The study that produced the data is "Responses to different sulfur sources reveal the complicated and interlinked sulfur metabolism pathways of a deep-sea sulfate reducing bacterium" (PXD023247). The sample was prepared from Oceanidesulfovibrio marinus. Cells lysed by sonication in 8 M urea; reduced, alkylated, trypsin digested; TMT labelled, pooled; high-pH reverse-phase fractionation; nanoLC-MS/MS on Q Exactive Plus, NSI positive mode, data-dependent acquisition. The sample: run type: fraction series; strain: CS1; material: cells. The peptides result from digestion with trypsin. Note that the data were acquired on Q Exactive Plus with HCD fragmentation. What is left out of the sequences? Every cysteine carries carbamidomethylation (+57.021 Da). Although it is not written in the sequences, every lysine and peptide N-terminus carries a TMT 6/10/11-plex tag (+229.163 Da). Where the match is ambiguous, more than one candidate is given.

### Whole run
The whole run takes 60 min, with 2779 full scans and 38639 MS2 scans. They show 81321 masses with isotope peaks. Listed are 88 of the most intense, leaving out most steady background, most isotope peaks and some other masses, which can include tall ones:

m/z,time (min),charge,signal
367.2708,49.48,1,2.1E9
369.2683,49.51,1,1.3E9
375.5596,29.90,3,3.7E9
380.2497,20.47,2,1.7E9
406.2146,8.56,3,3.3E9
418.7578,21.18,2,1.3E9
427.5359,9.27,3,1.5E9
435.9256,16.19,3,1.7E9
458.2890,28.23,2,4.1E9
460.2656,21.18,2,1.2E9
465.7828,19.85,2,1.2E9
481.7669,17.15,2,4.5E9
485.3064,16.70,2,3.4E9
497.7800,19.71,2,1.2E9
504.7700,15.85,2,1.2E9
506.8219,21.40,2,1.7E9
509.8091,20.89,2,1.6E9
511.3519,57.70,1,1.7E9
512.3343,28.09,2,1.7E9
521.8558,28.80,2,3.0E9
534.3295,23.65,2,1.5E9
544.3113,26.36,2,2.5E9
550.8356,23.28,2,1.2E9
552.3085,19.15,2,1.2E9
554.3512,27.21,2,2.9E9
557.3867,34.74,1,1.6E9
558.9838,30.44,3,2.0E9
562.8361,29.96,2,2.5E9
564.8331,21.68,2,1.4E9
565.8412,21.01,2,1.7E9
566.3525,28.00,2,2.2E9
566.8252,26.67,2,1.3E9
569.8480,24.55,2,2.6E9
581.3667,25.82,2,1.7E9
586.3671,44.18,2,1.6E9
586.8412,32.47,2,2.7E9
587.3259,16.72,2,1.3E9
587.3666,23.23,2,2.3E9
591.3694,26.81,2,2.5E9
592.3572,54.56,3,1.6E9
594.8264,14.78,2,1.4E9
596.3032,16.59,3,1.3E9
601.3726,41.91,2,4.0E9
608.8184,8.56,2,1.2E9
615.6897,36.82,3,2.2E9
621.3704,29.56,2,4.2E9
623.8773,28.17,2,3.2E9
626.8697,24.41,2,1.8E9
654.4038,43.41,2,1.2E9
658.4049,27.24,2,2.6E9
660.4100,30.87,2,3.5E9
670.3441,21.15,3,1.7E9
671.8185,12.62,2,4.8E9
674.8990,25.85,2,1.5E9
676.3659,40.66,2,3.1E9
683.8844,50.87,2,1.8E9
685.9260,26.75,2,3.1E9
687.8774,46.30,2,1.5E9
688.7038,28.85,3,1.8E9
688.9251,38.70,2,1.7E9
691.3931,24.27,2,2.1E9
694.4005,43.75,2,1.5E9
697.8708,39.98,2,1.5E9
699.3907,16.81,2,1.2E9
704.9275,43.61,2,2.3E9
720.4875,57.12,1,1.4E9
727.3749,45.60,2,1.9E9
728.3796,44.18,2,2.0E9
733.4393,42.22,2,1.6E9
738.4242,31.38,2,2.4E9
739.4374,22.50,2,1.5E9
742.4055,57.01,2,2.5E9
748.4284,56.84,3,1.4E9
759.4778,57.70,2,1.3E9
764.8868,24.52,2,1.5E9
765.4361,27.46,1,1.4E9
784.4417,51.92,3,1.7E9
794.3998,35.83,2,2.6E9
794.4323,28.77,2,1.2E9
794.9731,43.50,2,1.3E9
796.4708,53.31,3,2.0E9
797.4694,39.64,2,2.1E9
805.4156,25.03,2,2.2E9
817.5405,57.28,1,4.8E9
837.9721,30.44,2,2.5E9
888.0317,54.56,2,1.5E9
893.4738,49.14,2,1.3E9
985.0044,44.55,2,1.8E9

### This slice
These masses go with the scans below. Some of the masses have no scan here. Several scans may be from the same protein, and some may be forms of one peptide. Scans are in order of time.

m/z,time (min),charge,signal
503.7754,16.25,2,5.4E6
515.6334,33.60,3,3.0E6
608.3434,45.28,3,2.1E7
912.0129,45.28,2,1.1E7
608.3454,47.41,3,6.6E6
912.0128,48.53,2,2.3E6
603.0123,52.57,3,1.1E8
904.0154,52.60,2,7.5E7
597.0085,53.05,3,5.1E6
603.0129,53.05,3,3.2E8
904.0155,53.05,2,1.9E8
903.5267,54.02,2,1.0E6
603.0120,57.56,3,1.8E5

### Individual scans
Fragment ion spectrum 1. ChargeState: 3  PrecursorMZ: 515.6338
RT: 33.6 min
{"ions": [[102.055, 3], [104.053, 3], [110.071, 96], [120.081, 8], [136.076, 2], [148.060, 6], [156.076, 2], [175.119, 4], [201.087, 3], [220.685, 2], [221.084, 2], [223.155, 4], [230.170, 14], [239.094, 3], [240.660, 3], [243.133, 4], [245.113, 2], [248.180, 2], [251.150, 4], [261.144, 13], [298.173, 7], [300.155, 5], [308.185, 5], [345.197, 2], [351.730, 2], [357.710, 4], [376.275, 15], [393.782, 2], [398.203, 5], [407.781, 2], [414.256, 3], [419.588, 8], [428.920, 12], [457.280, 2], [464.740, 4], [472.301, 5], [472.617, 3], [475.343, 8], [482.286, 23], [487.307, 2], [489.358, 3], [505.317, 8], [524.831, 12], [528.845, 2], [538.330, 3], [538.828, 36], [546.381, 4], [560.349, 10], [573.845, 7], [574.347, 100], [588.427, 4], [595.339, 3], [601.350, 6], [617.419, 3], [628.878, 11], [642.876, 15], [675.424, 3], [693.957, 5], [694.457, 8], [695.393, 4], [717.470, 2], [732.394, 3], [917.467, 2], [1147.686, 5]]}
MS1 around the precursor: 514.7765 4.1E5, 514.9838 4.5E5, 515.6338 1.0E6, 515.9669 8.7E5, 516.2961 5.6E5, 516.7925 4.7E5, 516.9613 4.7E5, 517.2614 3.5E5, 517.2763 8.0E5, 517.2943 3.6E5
Peak assignments: 148.060 -> y1 +E | 261.144 -> y2 +I | 398.203 -> y3 +H | 345.197 -> b1 +D | 351.730 -> b2^2+ +K | 482.286 -> b4^2+ +FN | 538.828 -> b5^2+ +L | 1147.686 -> b6 +A | 574.347 -> b6^2+ | 642.876 -> b7^2+ +H | 243.133 -> y2-H2O | 223.155 -> int HI-CO | 251.150 -> int HI | 102.055 -> E immonium | 110.071 -> H immonium | 120.081 -> F immonium | 230.170 -> intact tag
Ranked matches:
1) DKFNLAHIE | 99%
From: Adenylate kinase (adk, A0A6P1ZIH6)

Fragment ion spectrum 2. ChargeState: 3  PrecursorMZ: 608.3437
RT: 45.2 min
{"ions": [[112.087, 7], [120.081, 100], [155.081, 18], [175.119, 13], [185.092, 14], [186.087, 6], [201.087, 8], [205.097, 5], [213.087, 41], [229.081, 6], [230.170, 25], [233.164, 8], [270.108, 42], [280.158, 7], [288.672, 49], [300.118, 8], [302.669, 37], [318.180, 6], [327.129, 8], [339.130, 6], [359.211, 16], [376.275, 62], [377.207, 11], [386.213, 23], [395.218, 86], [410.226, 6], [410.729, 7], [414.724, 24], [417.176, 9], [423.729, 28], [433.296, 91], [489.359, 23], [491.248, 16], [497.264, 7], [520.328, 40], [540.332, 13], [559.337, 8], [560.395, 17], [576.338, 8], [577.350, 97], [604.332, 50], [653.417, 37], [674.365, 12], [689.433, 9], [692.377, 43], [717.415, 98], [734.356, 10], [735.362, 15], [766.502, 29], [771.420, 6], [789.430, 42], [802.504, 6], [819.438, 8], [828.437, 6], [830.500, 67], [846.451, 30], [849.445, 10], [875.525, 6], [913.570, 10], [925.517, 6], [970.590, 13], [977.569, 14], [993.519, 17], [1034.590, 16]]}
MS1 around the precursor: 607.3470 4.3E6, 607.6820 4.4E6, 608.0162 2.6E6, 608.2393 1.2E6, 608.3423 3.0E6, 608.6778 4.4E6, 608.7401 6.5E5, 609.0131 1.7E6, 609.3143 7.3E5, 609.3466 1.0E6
Peak assignments: 376.275 -> y1 +K | 433.296 -> y2 +G | 520.328 -> y3 +S | 577.350 -> y4 +G | 692.377 -> y5 +N(deam) | 789.430 -> y6 +P | 395.218 -> y6^2+ | 846.451 -> y7 +G | 423.729 -> y7^2+ | 993.519 -> y8 +F | 497.264 -> y8^2+ | 377.207 -> b1 +M(ox) | 491.248 -> b2 +N | 604.332 -> b3 +I | 717.415 -> b4 +L | 830.500 -> b5 +I | 977.569 -> b6 +F | 1034.590 -> b7 +G | 559.337 -> y4-H2O | 674.365 -> y5-H2O | 771.420 -> y6-H2O | 386.213 -> y6-H2O^2+ | 828.437 -> y7-H2O | 414.724 -> y7-H2O^2+ | 540.332 -> b3-CH4SO | 653.417 -> b4-CH4SO | 766.502 -> b5-CH4SO | 913.570 -> b6-CH4SO | 970.590 -> b7-CH4SO | 576.338 -> a3 | 802.504 -> a5 | 155.081 -> int GP | 185.092 -> int PN(deam)-CO | 205.097 -> int FG | 213.087 -> int PN(deam) | 270.108 -> int GPN(deam) | 318.180 -> int IFG | 327.129 -> int GPN(deam)G | 417.176 -> int FGPN(deam) | 120.081 -> F immonium | 230.170 -> intact tag
Ranked matches:
1) M(ox)NILIFGPN(deam)GSGK | 99%
From: Adenylate kinase (adk, A0A6P1ZIH6)

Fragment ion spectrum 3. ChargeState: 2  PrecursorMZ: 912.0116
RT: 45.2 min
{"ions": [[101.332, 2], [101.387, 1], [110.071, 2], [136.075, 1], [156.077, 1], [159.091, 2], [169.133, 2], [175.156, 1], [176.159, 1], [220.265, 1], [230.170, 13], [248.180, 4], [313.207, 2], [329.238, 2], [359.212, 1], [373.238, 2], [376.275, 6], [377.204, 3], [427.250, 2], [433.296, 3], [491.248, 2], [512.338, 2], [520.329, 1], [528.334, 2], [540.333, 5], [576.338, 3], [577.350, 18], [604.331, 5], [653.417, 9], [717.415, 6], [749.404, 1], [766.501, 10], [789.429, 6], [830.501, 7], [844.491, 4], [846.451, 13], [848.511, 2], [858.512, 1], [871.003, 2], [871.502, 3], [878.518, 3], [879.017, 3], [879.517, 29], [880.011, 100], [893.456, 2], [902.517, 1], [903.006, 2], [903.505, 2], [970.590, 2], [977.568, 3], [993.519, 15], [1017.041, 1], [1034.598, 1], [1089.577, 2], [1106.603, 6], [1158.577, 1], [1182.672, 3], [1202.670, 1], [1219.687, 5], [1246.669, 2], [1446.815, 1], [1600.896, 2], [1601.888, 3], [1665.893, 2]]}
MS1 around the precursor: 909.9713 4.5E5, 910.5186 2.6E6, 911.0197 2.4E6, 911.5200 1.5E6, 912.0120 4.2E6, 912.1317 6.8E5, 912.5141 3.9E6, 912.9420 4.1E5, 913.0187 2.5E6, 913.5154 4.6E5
Same neutral mass as scan 2, at another charge and at about the same time. The peaks in common include scan 2's b7, y1, y2, y3, y4, y6, y7 and y8.
Peak assignments: 376.275 -> y1 +K | 433.296 -> y2 +G | 520.329 -> y3 +S | 577.350 -> y4 +G | 789.429 -> y6 +PN(deam) | 846.451 -> y7 +G | 993.519 -> y8 +F | 1106.603 -> y9 +I | 1219.687 -> y10 +L | 1446.815 -> y12 +NI | 377.204 -> b1 +M(ox) | 491.248 -> b2 +N | 604.331 -> b3 +I | 717.415 -> b4 +L | 830.501 -> b5 +I | 977.568 -> b6 +F | 1034.598 -> b7 +G | 1246.669 -> b9 +PN(deam) | 1089.577 -> y9-NH3 | 1202.670 -> y10-NH3 | 427.250 -> b2-CH4SO | 540.333 -> b3-CH4SO | 653.417 -> b4-CH4SO | 766.501 -> b5-CH4SO | 970.590 -> b7-CH4SO | 1182.672 -> b9-CH4SO | 576.338 -> a3 | 880.011 -> precursor-CH4SO^2+ | 903.006 -> precursor-H2O^2+ | 230.170 -> intact tag | 903.505 -> precursor-H2O^2+ isotope
Ranked matches:
1) M(ox)NILIFGPN(deam)GSGK | 99%
From: Adenylate kinase (adk, A0A6P1ZIH6)

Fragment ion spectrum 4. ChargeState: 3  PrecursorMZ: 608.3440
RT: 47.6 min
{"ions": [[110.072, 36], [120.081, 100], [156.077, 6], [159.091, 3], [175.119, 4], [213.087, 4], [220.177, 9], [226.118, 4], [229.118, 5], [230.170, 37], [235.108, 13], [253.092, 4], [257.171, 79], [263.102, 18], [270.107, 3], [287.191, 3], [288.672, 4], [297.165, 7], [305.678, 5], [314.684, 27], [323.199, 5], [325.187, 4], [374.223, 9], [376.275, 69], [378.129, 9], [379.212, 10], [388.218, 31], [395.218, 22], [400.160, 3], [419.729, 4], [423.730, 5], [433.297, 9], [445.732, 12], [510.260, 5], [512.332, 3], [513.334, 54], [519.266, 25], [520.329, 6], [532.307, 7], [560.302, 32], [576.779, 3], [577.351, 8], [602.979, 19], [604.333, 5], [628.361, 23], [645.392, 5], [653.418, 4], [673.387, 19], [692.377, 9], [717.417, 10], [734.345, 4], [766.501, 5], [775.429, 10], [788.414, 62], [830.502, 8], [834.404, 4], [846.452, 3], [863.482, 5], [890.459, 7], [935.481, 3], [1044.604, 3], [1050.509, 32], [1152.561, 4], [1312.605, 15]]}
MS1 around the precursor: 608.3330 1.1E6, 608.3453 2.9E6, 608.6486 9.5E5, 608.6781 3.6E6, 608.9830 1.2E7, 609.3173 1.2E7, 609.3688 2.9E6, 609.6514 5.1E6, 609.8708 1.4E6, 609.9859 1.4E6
Same precursor as scan 2, but 2 min later. Recurring here: scan 2's y1, y2, y3, y4, y5, y6^2+, y7 and y7^2+.
Peak assignments: 376.275 -> y1 +K | 433.297 -> y2 +G | 520.329 -> y3 +S | 577.351 -> y4 +G | 692.377 -> y5 +N(deam) | 395.218 -> y6^2+ +P | 846.452 -> y7 +G | 423.730 -> y7^2+ | 604.333 -> b3 +M(ox)NI | 717.417 -> b4 +L | 830.502 -> b5 +I | 653.418 -> b4-CH4SO | 766.501 -> b5-CH4SO | 270.107 -> int GPN(deam) | 120.081 -> F immonium | 230.170 -> intact tag
Ranked matches:
1) M(ox)NILIFGPN(deam)GSGK | 99%
From: Adenylate kinase (adk, A0A6P1ZIH6)

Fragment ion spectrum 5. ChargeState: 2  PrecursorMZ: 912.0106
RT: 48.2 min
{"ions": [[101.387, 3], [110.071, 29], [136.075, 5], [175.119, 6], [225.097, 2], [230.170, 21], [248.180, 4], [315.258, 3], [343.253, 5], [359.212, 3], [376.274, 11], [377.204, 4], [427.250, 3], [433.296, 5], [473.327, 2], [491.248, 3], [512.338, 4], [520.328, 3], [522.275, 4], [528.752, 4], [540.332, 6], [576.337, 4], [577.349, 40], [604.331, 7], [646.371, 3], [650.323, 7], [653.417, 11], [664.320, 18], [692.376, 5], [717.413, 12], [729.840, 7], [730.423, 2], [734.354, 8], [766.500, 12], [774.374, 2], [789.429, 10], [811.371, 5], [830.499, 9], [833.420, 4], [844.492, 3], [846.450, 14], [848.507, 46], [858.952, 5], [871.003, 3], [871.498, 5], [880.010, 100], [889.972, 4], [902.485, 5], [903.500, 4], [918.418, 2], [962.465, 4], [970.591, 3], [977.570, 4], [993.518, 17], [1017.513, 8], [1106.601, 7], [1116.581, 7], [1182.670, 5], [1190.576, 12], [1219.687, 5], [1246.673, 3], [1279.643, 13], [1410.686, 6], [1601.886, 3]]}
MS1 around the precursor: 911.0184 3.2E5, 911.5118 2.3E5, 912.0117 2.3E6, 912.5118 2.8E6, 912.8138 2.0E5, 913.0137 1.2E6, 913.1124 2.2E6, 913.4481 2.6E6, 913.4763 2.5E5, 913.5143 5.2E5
The same precursor as scan 3, but 3 min later. Shared peaks include that scan's y2, y3, y4, y6, y7, y8, y9 and y10.
Peak assignments: 376.274 -> y1 +K | 433.296 -> y2 +G | 520.328 -> y3 +S | 577.349 -> y4 +G | 692.376 -> y5 +N(deam) | 789.429 -> y6 +P | 846.450 -> y7 +G | 993.518 -> y8 +F | 1106.601 -> y9 +I | 1219.687 -> y10 +L | 377.204 -> b1 +M(ox) | 491.248 -> b2 +N | 604.331 -> b3 +I | 717.413 -> b4 +L | 830.499 -> b5 +I | 977.570 -> b6 +F | 1246.673 -> b9 +GPN(deam) | 427.250 -> b2-CH4SO | 540.332 -> b3-CH4SO | 653.417 -> b4-CH4SO | 766.500 -> b5-CH4SO | 970.591 -> b7-CH4SO | 1182.670 -> b9-CH4SO | 576.337 -> a3 | 880.010 -> precursor-CH4SO^2+ | 903.500 -> precursor-NH3^2+ | 230.170 -> intact tag
Ranked matches:
1) M(ox)NILIFGPN(deam)GSGK | 99%
From: Adenylate kinase (adk, A0A6P1ZIH6)

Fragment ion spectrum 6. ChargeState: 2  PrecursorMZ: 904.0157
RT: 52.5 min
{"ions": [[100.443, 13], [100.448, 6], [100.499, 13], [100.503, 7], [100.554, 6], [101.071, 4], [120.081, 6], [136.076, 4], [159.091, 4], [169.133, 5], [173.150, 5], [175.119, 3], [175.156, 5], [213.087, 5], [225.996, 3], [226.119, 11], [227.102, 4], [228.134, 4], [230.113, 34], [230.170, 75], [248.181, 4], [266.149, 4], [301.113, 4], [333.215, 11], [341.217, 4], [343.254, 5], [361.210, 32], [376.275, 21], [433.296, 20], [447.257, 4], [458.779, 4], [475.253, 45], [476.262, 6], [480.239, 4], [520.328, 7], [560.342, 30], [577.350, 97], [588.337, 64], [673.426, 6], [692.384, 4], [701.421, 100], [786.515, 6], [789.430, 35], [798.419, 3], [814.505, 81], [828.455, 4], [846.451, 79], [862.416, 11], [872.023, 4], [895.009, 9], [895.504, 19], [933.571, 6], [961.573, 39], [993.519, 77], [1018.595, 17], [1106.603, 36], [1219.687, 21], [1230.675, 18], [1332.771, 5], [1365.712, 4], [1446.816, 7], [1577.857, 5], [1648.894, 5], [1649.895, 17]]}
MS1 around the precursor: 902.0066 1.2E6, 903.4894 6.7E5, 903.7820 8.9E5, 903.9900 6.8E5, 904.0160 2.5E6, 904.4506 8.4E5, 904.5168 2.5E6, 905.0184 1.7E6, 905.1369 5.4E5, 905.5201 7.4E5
Relative to scan 5, this peptide measures about 15.99 Da lighter. Recurring here: that scan's y2, y3, y4, y6, y7, y8, y9 and y10. Shifted by that mass: that scan's b1 to 361.210, b2 to 475.253, b3 to 588.337, b4 to 701.421, b5 to 814.505.
Peak assignments: 376.275 -> y1 +K | 433.296 -> y2 +G | 520.328 -> y3 +S | 577.350 -> y4 +G | 789.430 -> y6 +PN(deam) | 846.451 -> y7 +G | 993.519 -> y8 +F | 1106.603 -> y9 +I | 1219.687 -> y10 +L | 1332.771 -> y11 +I | 1446.816 -> y12 +N | 361.210 -> b1 +M | 475.253 -> b2 +N | 588.337 -> b3 +I | 701.421 -> b4 +L | 814.505 -> b5 +I | 961.573 -> b6 +F | 1018.595 -> b7 +G | 1230.675 -> b9 +PN(deam) | 333.215 -> a1 | 447.257 -> a2 | 560.342 -> a3 | 673.426 -> a4 | 786.515 -> a5 | 895.009 -> precursor-H2O^2+ | 895.504 -> precursor-NH3^2+ | 213.087 -> int PN(deam) | 228.134 -> int NI | 341.217 -> int NIL | 120.081 -> F immonium | 230.170 -> intact tag
Ranked matches:
1) MNILIFGPN(deam)GSGK | 99%
From: Adenylate kinase (adk, A0A6P1ZIH6)

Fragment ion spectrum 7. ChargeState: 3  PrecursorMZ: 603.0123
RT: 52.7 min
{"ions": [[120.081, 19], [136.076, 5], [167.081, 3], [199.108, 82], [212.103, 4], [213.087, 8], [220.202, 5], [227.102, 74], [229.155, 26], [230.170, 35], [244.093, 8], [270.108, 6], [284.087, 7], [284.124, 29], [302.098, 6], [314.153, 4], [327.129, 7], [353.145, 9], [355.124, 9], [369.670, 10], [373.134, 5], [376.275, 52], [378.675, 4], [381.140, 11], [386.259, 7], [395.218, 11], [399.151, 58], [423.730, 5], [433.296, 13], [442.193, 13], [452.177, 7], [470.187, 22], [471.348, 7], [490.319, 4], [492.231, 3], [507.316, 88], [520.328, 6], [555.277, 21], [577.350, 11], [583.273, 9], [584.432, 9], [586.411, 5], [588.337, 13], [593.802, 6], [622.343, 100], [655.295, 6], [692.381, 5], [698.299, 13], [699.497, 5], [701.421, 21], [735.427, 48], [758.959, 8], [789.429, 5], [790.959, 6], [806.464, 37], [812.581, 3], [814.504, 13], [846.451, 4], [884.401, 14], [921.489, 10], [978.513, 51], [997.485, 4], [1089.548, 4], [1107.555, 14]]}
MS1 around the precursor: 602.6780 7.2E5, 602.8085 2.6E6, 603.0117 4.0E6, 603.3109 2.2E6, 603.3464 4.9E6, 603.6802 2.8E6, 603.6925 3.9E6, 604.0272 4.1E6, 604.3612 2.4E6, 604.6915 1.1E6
Same neutral mass as scan 6, in a different charge state and at about the same time. Recurring here: that scan's b4, b5, y1, y2, y3, y4, y6 and y7.
Peak assignments: 376.275 -> y1 +K | 433.296 -> y2 +G | 520.328 -> y3 +S | 577.350 -> y4 +G | 692.381 -> y5 +N(deam) | 789.429 -> y6 +P | 395.218 -> y6^2+ | 846.451 -> y7 +G | 423.730 -> y7^2+ | 588.337 -> b3 +MNI | 701.421 -> b4 +L | 814.504 -> b5 +I | 120.081 -> F immonium | 230.170 -> intact tag
Ranked matches:
1) MNILIFGPN(deam)GSGK | 99%
From: Adenylate kinase (adk, A0A6P1ZIH6)

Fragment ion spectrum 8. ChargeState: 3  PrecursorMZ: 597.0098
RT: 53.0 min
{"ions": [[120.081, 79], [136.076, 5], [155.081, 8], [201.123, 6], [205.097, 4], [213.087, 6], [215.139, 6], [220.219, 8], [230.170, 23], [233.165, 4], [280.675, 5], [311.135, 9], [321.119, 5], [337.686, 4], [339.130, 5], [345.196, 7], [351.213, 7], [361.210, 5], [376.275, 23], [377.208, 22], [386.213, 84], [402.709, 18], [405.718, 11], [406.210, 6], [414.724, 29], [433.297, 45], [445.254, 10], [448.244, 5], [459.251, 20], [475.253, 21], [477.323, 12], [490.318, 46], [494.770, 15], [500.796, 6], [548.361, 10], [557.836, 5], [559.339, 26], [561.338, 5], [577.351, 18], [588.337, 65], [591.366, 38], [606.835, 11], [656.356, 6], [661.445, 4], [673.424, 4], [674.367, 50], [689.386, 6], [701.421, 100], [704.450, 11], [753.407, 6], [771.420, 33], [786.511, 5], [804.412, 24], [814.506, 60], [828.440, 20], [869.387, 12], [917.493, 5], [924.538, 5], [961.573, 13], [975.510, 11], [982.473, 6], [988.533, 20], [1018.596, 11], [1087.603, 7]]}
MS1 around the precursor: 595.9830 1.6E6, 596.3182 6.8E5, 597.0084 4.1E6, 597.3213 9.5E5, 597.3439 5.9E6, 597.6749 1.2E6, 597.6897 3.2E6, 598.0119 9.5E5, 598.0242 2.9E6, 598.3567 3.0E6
Against scan 7, this peptide measures about 18.01 Da lighter. Recurring here: scan 7's b3, b4, b5, y1, y2 and y4. Shifted by that mass, divided by the ion's charge: scan 7's y5 to 674.367, y6 to 771.420, y6^2+ to 386.213, y7 to 828.440, y7^2+ to 414.724.
Peak assignments: 376.275 -> y1 +K | 433.297 -> y2 +G | 577.351 -> y4 +GS | 674.367 -> y5 +N(-nh3) | 337.686 -> y5^2+ | 771.420 -> y6 +P | 386.213 -> y6^2+ | 828.440 -> y7 +G | 414.724 -> y7^2+ | 975.510 -> y8 +F | 361.210 -> b1 +M | 475.253 -> b2 +N | 588.337 -> b3 +I | 701.421 -> b4 +L | 814.506 -> b5 +I | 961.573 -> b6 +F | 1018.596 -> b7 +G | 559.339 -> y4-H2O | 656.356 -> y5-H2O | 753.407 -> y6-H2O | 377.208 -> y6-H2O^2+ | 405.718 -> y7-H2O^2+ | 406.210 -> y7-NH3^2+ | 673.424 -> a4 | 786.511 -> a5 | 155.081 -> int GP | 205.097 -> int FG | 339.130 -> int PN(-nh3)GS | 120.081 -> F immonium | 230.170 -> intact tag
Ranked matches:
1) MNILIFGPN(-nh3)GSGK | 75%
From: Adenylate kinase (adk, A0A6P1ZIH6), if the peptide is right

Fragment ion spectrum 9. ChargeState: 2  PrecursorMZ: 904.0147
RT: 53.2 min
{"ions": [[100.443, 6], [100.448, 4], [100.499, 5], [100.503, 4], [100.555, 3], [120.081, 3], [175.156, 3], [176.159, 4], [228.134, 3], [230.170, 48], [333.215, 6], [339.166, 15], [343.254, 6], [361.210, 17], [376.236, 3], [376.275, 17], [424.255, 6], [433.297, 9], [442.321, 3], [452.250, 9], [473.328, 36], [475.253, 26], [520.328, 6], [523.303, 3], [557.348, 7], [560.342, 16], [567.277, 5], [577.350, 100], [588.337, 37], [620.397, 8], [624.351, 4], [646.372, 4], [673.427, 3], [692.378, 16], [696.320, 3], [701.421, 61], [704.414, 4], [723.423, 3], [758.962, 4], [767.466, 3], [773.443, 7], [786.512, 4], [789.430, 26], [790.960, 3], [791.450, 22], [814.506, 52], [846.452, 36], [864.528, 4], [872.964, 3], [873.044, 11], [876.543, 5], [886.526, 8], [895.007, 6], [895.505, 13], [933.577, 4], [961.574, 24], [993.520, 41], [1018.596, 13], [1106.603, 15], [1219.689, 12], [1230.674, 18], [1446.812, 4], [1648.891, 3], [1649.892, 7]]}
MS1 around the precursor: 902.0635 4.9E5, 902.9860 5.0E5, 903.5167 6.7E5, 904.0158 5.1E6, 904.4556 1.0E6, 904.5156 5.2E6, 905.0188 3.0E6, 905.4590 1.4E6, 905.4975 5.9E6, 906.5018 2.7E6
Same neutral mass as scan 7, at another charge and at about the same time. Shared peaks include that scan's b5, y1, y2, y3, y4, y5, y6 and y7.
Peak assignments: 376.275 -> y1 +K | 433.297 -> y2 +G | 520.328 -> y3 +S | 577.350 -> y4 +G | 692.378 -> y5 +N(deam) | 789.430 -> y6 +P | 846.452 -> y7 +G | 993.520 -> y8 +F | 1106.603 -> y9 +I | 1219.689 -> y10 +L | 1446.812 -> y12 +NI | 361.210 -> b1 +M | 475.253 -> b2 +N | 588.337 -> b3 +I | 701.421 -> b4 +L | 814.506 -> b5 +I | 961.574 -> b6 +F | 1018.596 -> b7 +G | 1230.674 -> b9 +PN(deam) | 333.215 -> a1 | 560.342 -> a3 | 673.427 -> a4 | 786.512 -> a5 | 933.577 -> a6 | 895.007 -> precursor-H2O^2+ | 895.505 -> precursor-NH3^2+ | 228.134 -> int NI | 120.081 -> F immonium | 230.170 -> intact tag
Ranked matches:
1) MNILIFGPN(deam)GSGK | 99%
From: Adenylate kinase (adk, A0A6P1ZIH6)

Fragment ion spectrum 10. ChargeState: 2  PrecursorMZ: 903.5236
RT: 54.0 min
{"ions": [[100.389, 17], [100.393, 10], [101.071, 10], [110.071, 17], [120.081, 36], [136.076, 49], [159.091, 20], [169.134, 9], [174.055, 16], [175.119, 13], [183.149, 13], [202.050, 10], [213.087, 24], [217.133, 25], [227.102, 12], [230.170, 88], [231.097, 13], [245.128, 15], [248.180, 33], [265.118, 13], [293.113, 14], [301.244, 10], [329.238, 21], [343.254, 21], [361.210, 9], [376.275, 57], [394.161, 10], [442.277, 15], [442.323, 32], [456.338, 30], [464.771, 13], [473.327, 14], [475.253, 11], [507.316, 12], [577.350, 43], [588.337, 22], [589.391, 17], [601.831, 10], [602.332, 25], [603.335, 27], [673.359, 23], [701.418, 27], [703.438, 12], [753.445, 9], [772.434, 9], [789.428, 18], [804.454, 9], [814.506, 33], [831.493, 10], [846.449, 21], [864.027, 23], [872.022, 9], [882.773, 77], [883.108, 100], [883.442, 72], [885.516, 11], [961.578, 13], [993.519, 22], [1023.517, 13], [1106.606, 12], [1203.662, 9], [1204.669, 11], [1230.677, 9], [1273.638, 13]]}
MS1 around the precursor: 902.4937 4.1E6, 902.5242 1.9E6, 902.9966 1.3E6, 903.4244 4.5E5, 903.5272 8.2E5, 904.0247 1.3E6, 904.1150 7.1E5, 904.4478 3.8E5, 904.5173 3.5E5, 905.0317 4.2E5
Against scan 9, the neutral mass is about 0.98 Da lighter. The peaks in common include scan 9's b1, b2, b3, b4, b5, b6, y1 and y4.
Peak assignments: 376.275 -> y1 +K | 577.350 -> y4 +GSG | 361.210 -> b1 +M | 475.253 -> b2 +N | 588.337 -> b3 +I | 701.418 -> b4 +L | 814.506 -> b5 +I | 961.578 -> b6 +F | 120.081 -> F immonium | 230.170 -> intact tag
Ranked matches:
1) MNILIFGPNGSGK | 99%
From: Adenylate kinase (adk, A0A6P1ZIH6)

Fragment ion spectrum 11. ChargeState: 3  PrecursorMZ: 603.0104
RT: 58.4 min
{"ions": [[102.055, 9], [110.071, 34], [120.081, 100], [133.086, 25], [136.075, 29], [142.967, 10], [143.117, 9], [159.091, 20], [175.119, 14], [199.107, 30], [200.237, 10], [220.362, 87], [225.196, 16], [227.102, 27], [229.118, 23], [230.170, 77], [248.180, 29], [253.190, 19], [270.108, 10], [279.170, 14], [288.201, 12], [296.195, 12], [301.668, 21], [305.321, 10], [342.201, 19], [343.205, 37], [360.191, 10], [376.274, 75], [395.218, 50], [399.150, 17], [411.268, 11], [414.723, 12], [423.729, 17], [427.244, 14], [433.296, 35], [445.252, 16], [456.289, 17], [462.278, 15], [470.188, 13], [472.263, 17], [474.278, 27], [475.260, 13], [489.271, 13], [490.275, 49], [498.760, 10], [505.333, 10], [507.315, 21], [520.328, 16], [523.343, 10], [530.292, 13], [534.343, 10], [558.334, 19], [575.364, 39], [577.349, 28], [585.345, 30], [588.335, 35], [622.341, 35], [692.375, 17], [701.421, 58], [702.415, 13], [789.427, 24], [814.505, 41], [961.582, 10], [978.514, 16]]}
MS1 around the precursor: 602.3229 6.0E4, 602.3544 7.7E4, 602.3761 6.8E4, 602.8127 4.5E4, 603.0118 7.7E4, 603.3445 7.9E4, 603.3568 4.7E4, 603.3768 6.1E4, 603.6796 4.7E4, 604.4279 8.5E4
The same neutral mass as scan 9, at another charge, but 5 min later. The peaks in common include scan 9's b4, b5, y1, y2, y3, y4, y5 and y6.
Peak assignments: 376.274 -> y1 +K | 433.296 -> y2 +G | 520.328 -> y3 +S | 577.349 -> y4 +G | 692.375 -> y5 +N(deam) | 789.427 -> y6 +P | 395.218 -> y6^2+ | 423.729 -> y7^2+ +G | 588.335 -> b3 +MNI | 701.421 -> b4 +L | 814.505 -> b5 +I | 414.723 -> y7-H2O^2+ | 270.108 -> int GPN(deam) | 120.081 -> F immonium | 230.170 -> intact tag
Ranked matches:
1) MNILIFGPN(deam)GSGK | 99%
From: Adenylate kinase (adk, A0A6P1ZIH6)

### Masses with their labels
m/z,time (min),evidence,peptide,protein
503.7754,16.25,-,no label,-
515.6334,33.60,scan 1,DKFNLAHIE,adk
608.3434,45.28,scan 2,M(ox)NILIFGPN(deam)GSGK,adk
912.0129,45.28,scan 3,M(ox)NILIFGPN(deam)GSGK,adk
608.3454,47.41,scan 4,M(ox)NILIFGPN(deam)GSGK,adk
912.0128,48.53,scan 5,M(ox)NILIFGPN(deam)GSGK,adk
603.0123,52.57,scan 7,MNILIFGPN(deam)GSGK,adk
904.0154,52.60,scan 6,MNILIFGPN(deam)GSGK,adk
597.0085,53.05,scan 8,MNILIFGPN(-nh3)GSGK (uncertain),"adk, if the peptide is right"
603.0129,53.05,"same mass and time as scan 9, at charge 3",MNILIFGPN(deam)GSGK,adk
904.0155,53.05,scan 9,MNILIFGPN(deam)GSGK,adk
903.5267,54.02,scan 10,MNILIFGPNGSGK,adk
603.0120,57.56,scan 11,MNILIFGPN(deam)GSGK,adk

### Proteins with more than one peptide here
- Scans 1, 2, 3, 4, 5, 6, 7, 9, 10 and 11: 2 peptides of Adenylate kinase (adk, A0A6P1ZIH6). These scans cover residues 1-13 and 22-30 of its 223 residues. Scan 8 may belong here too.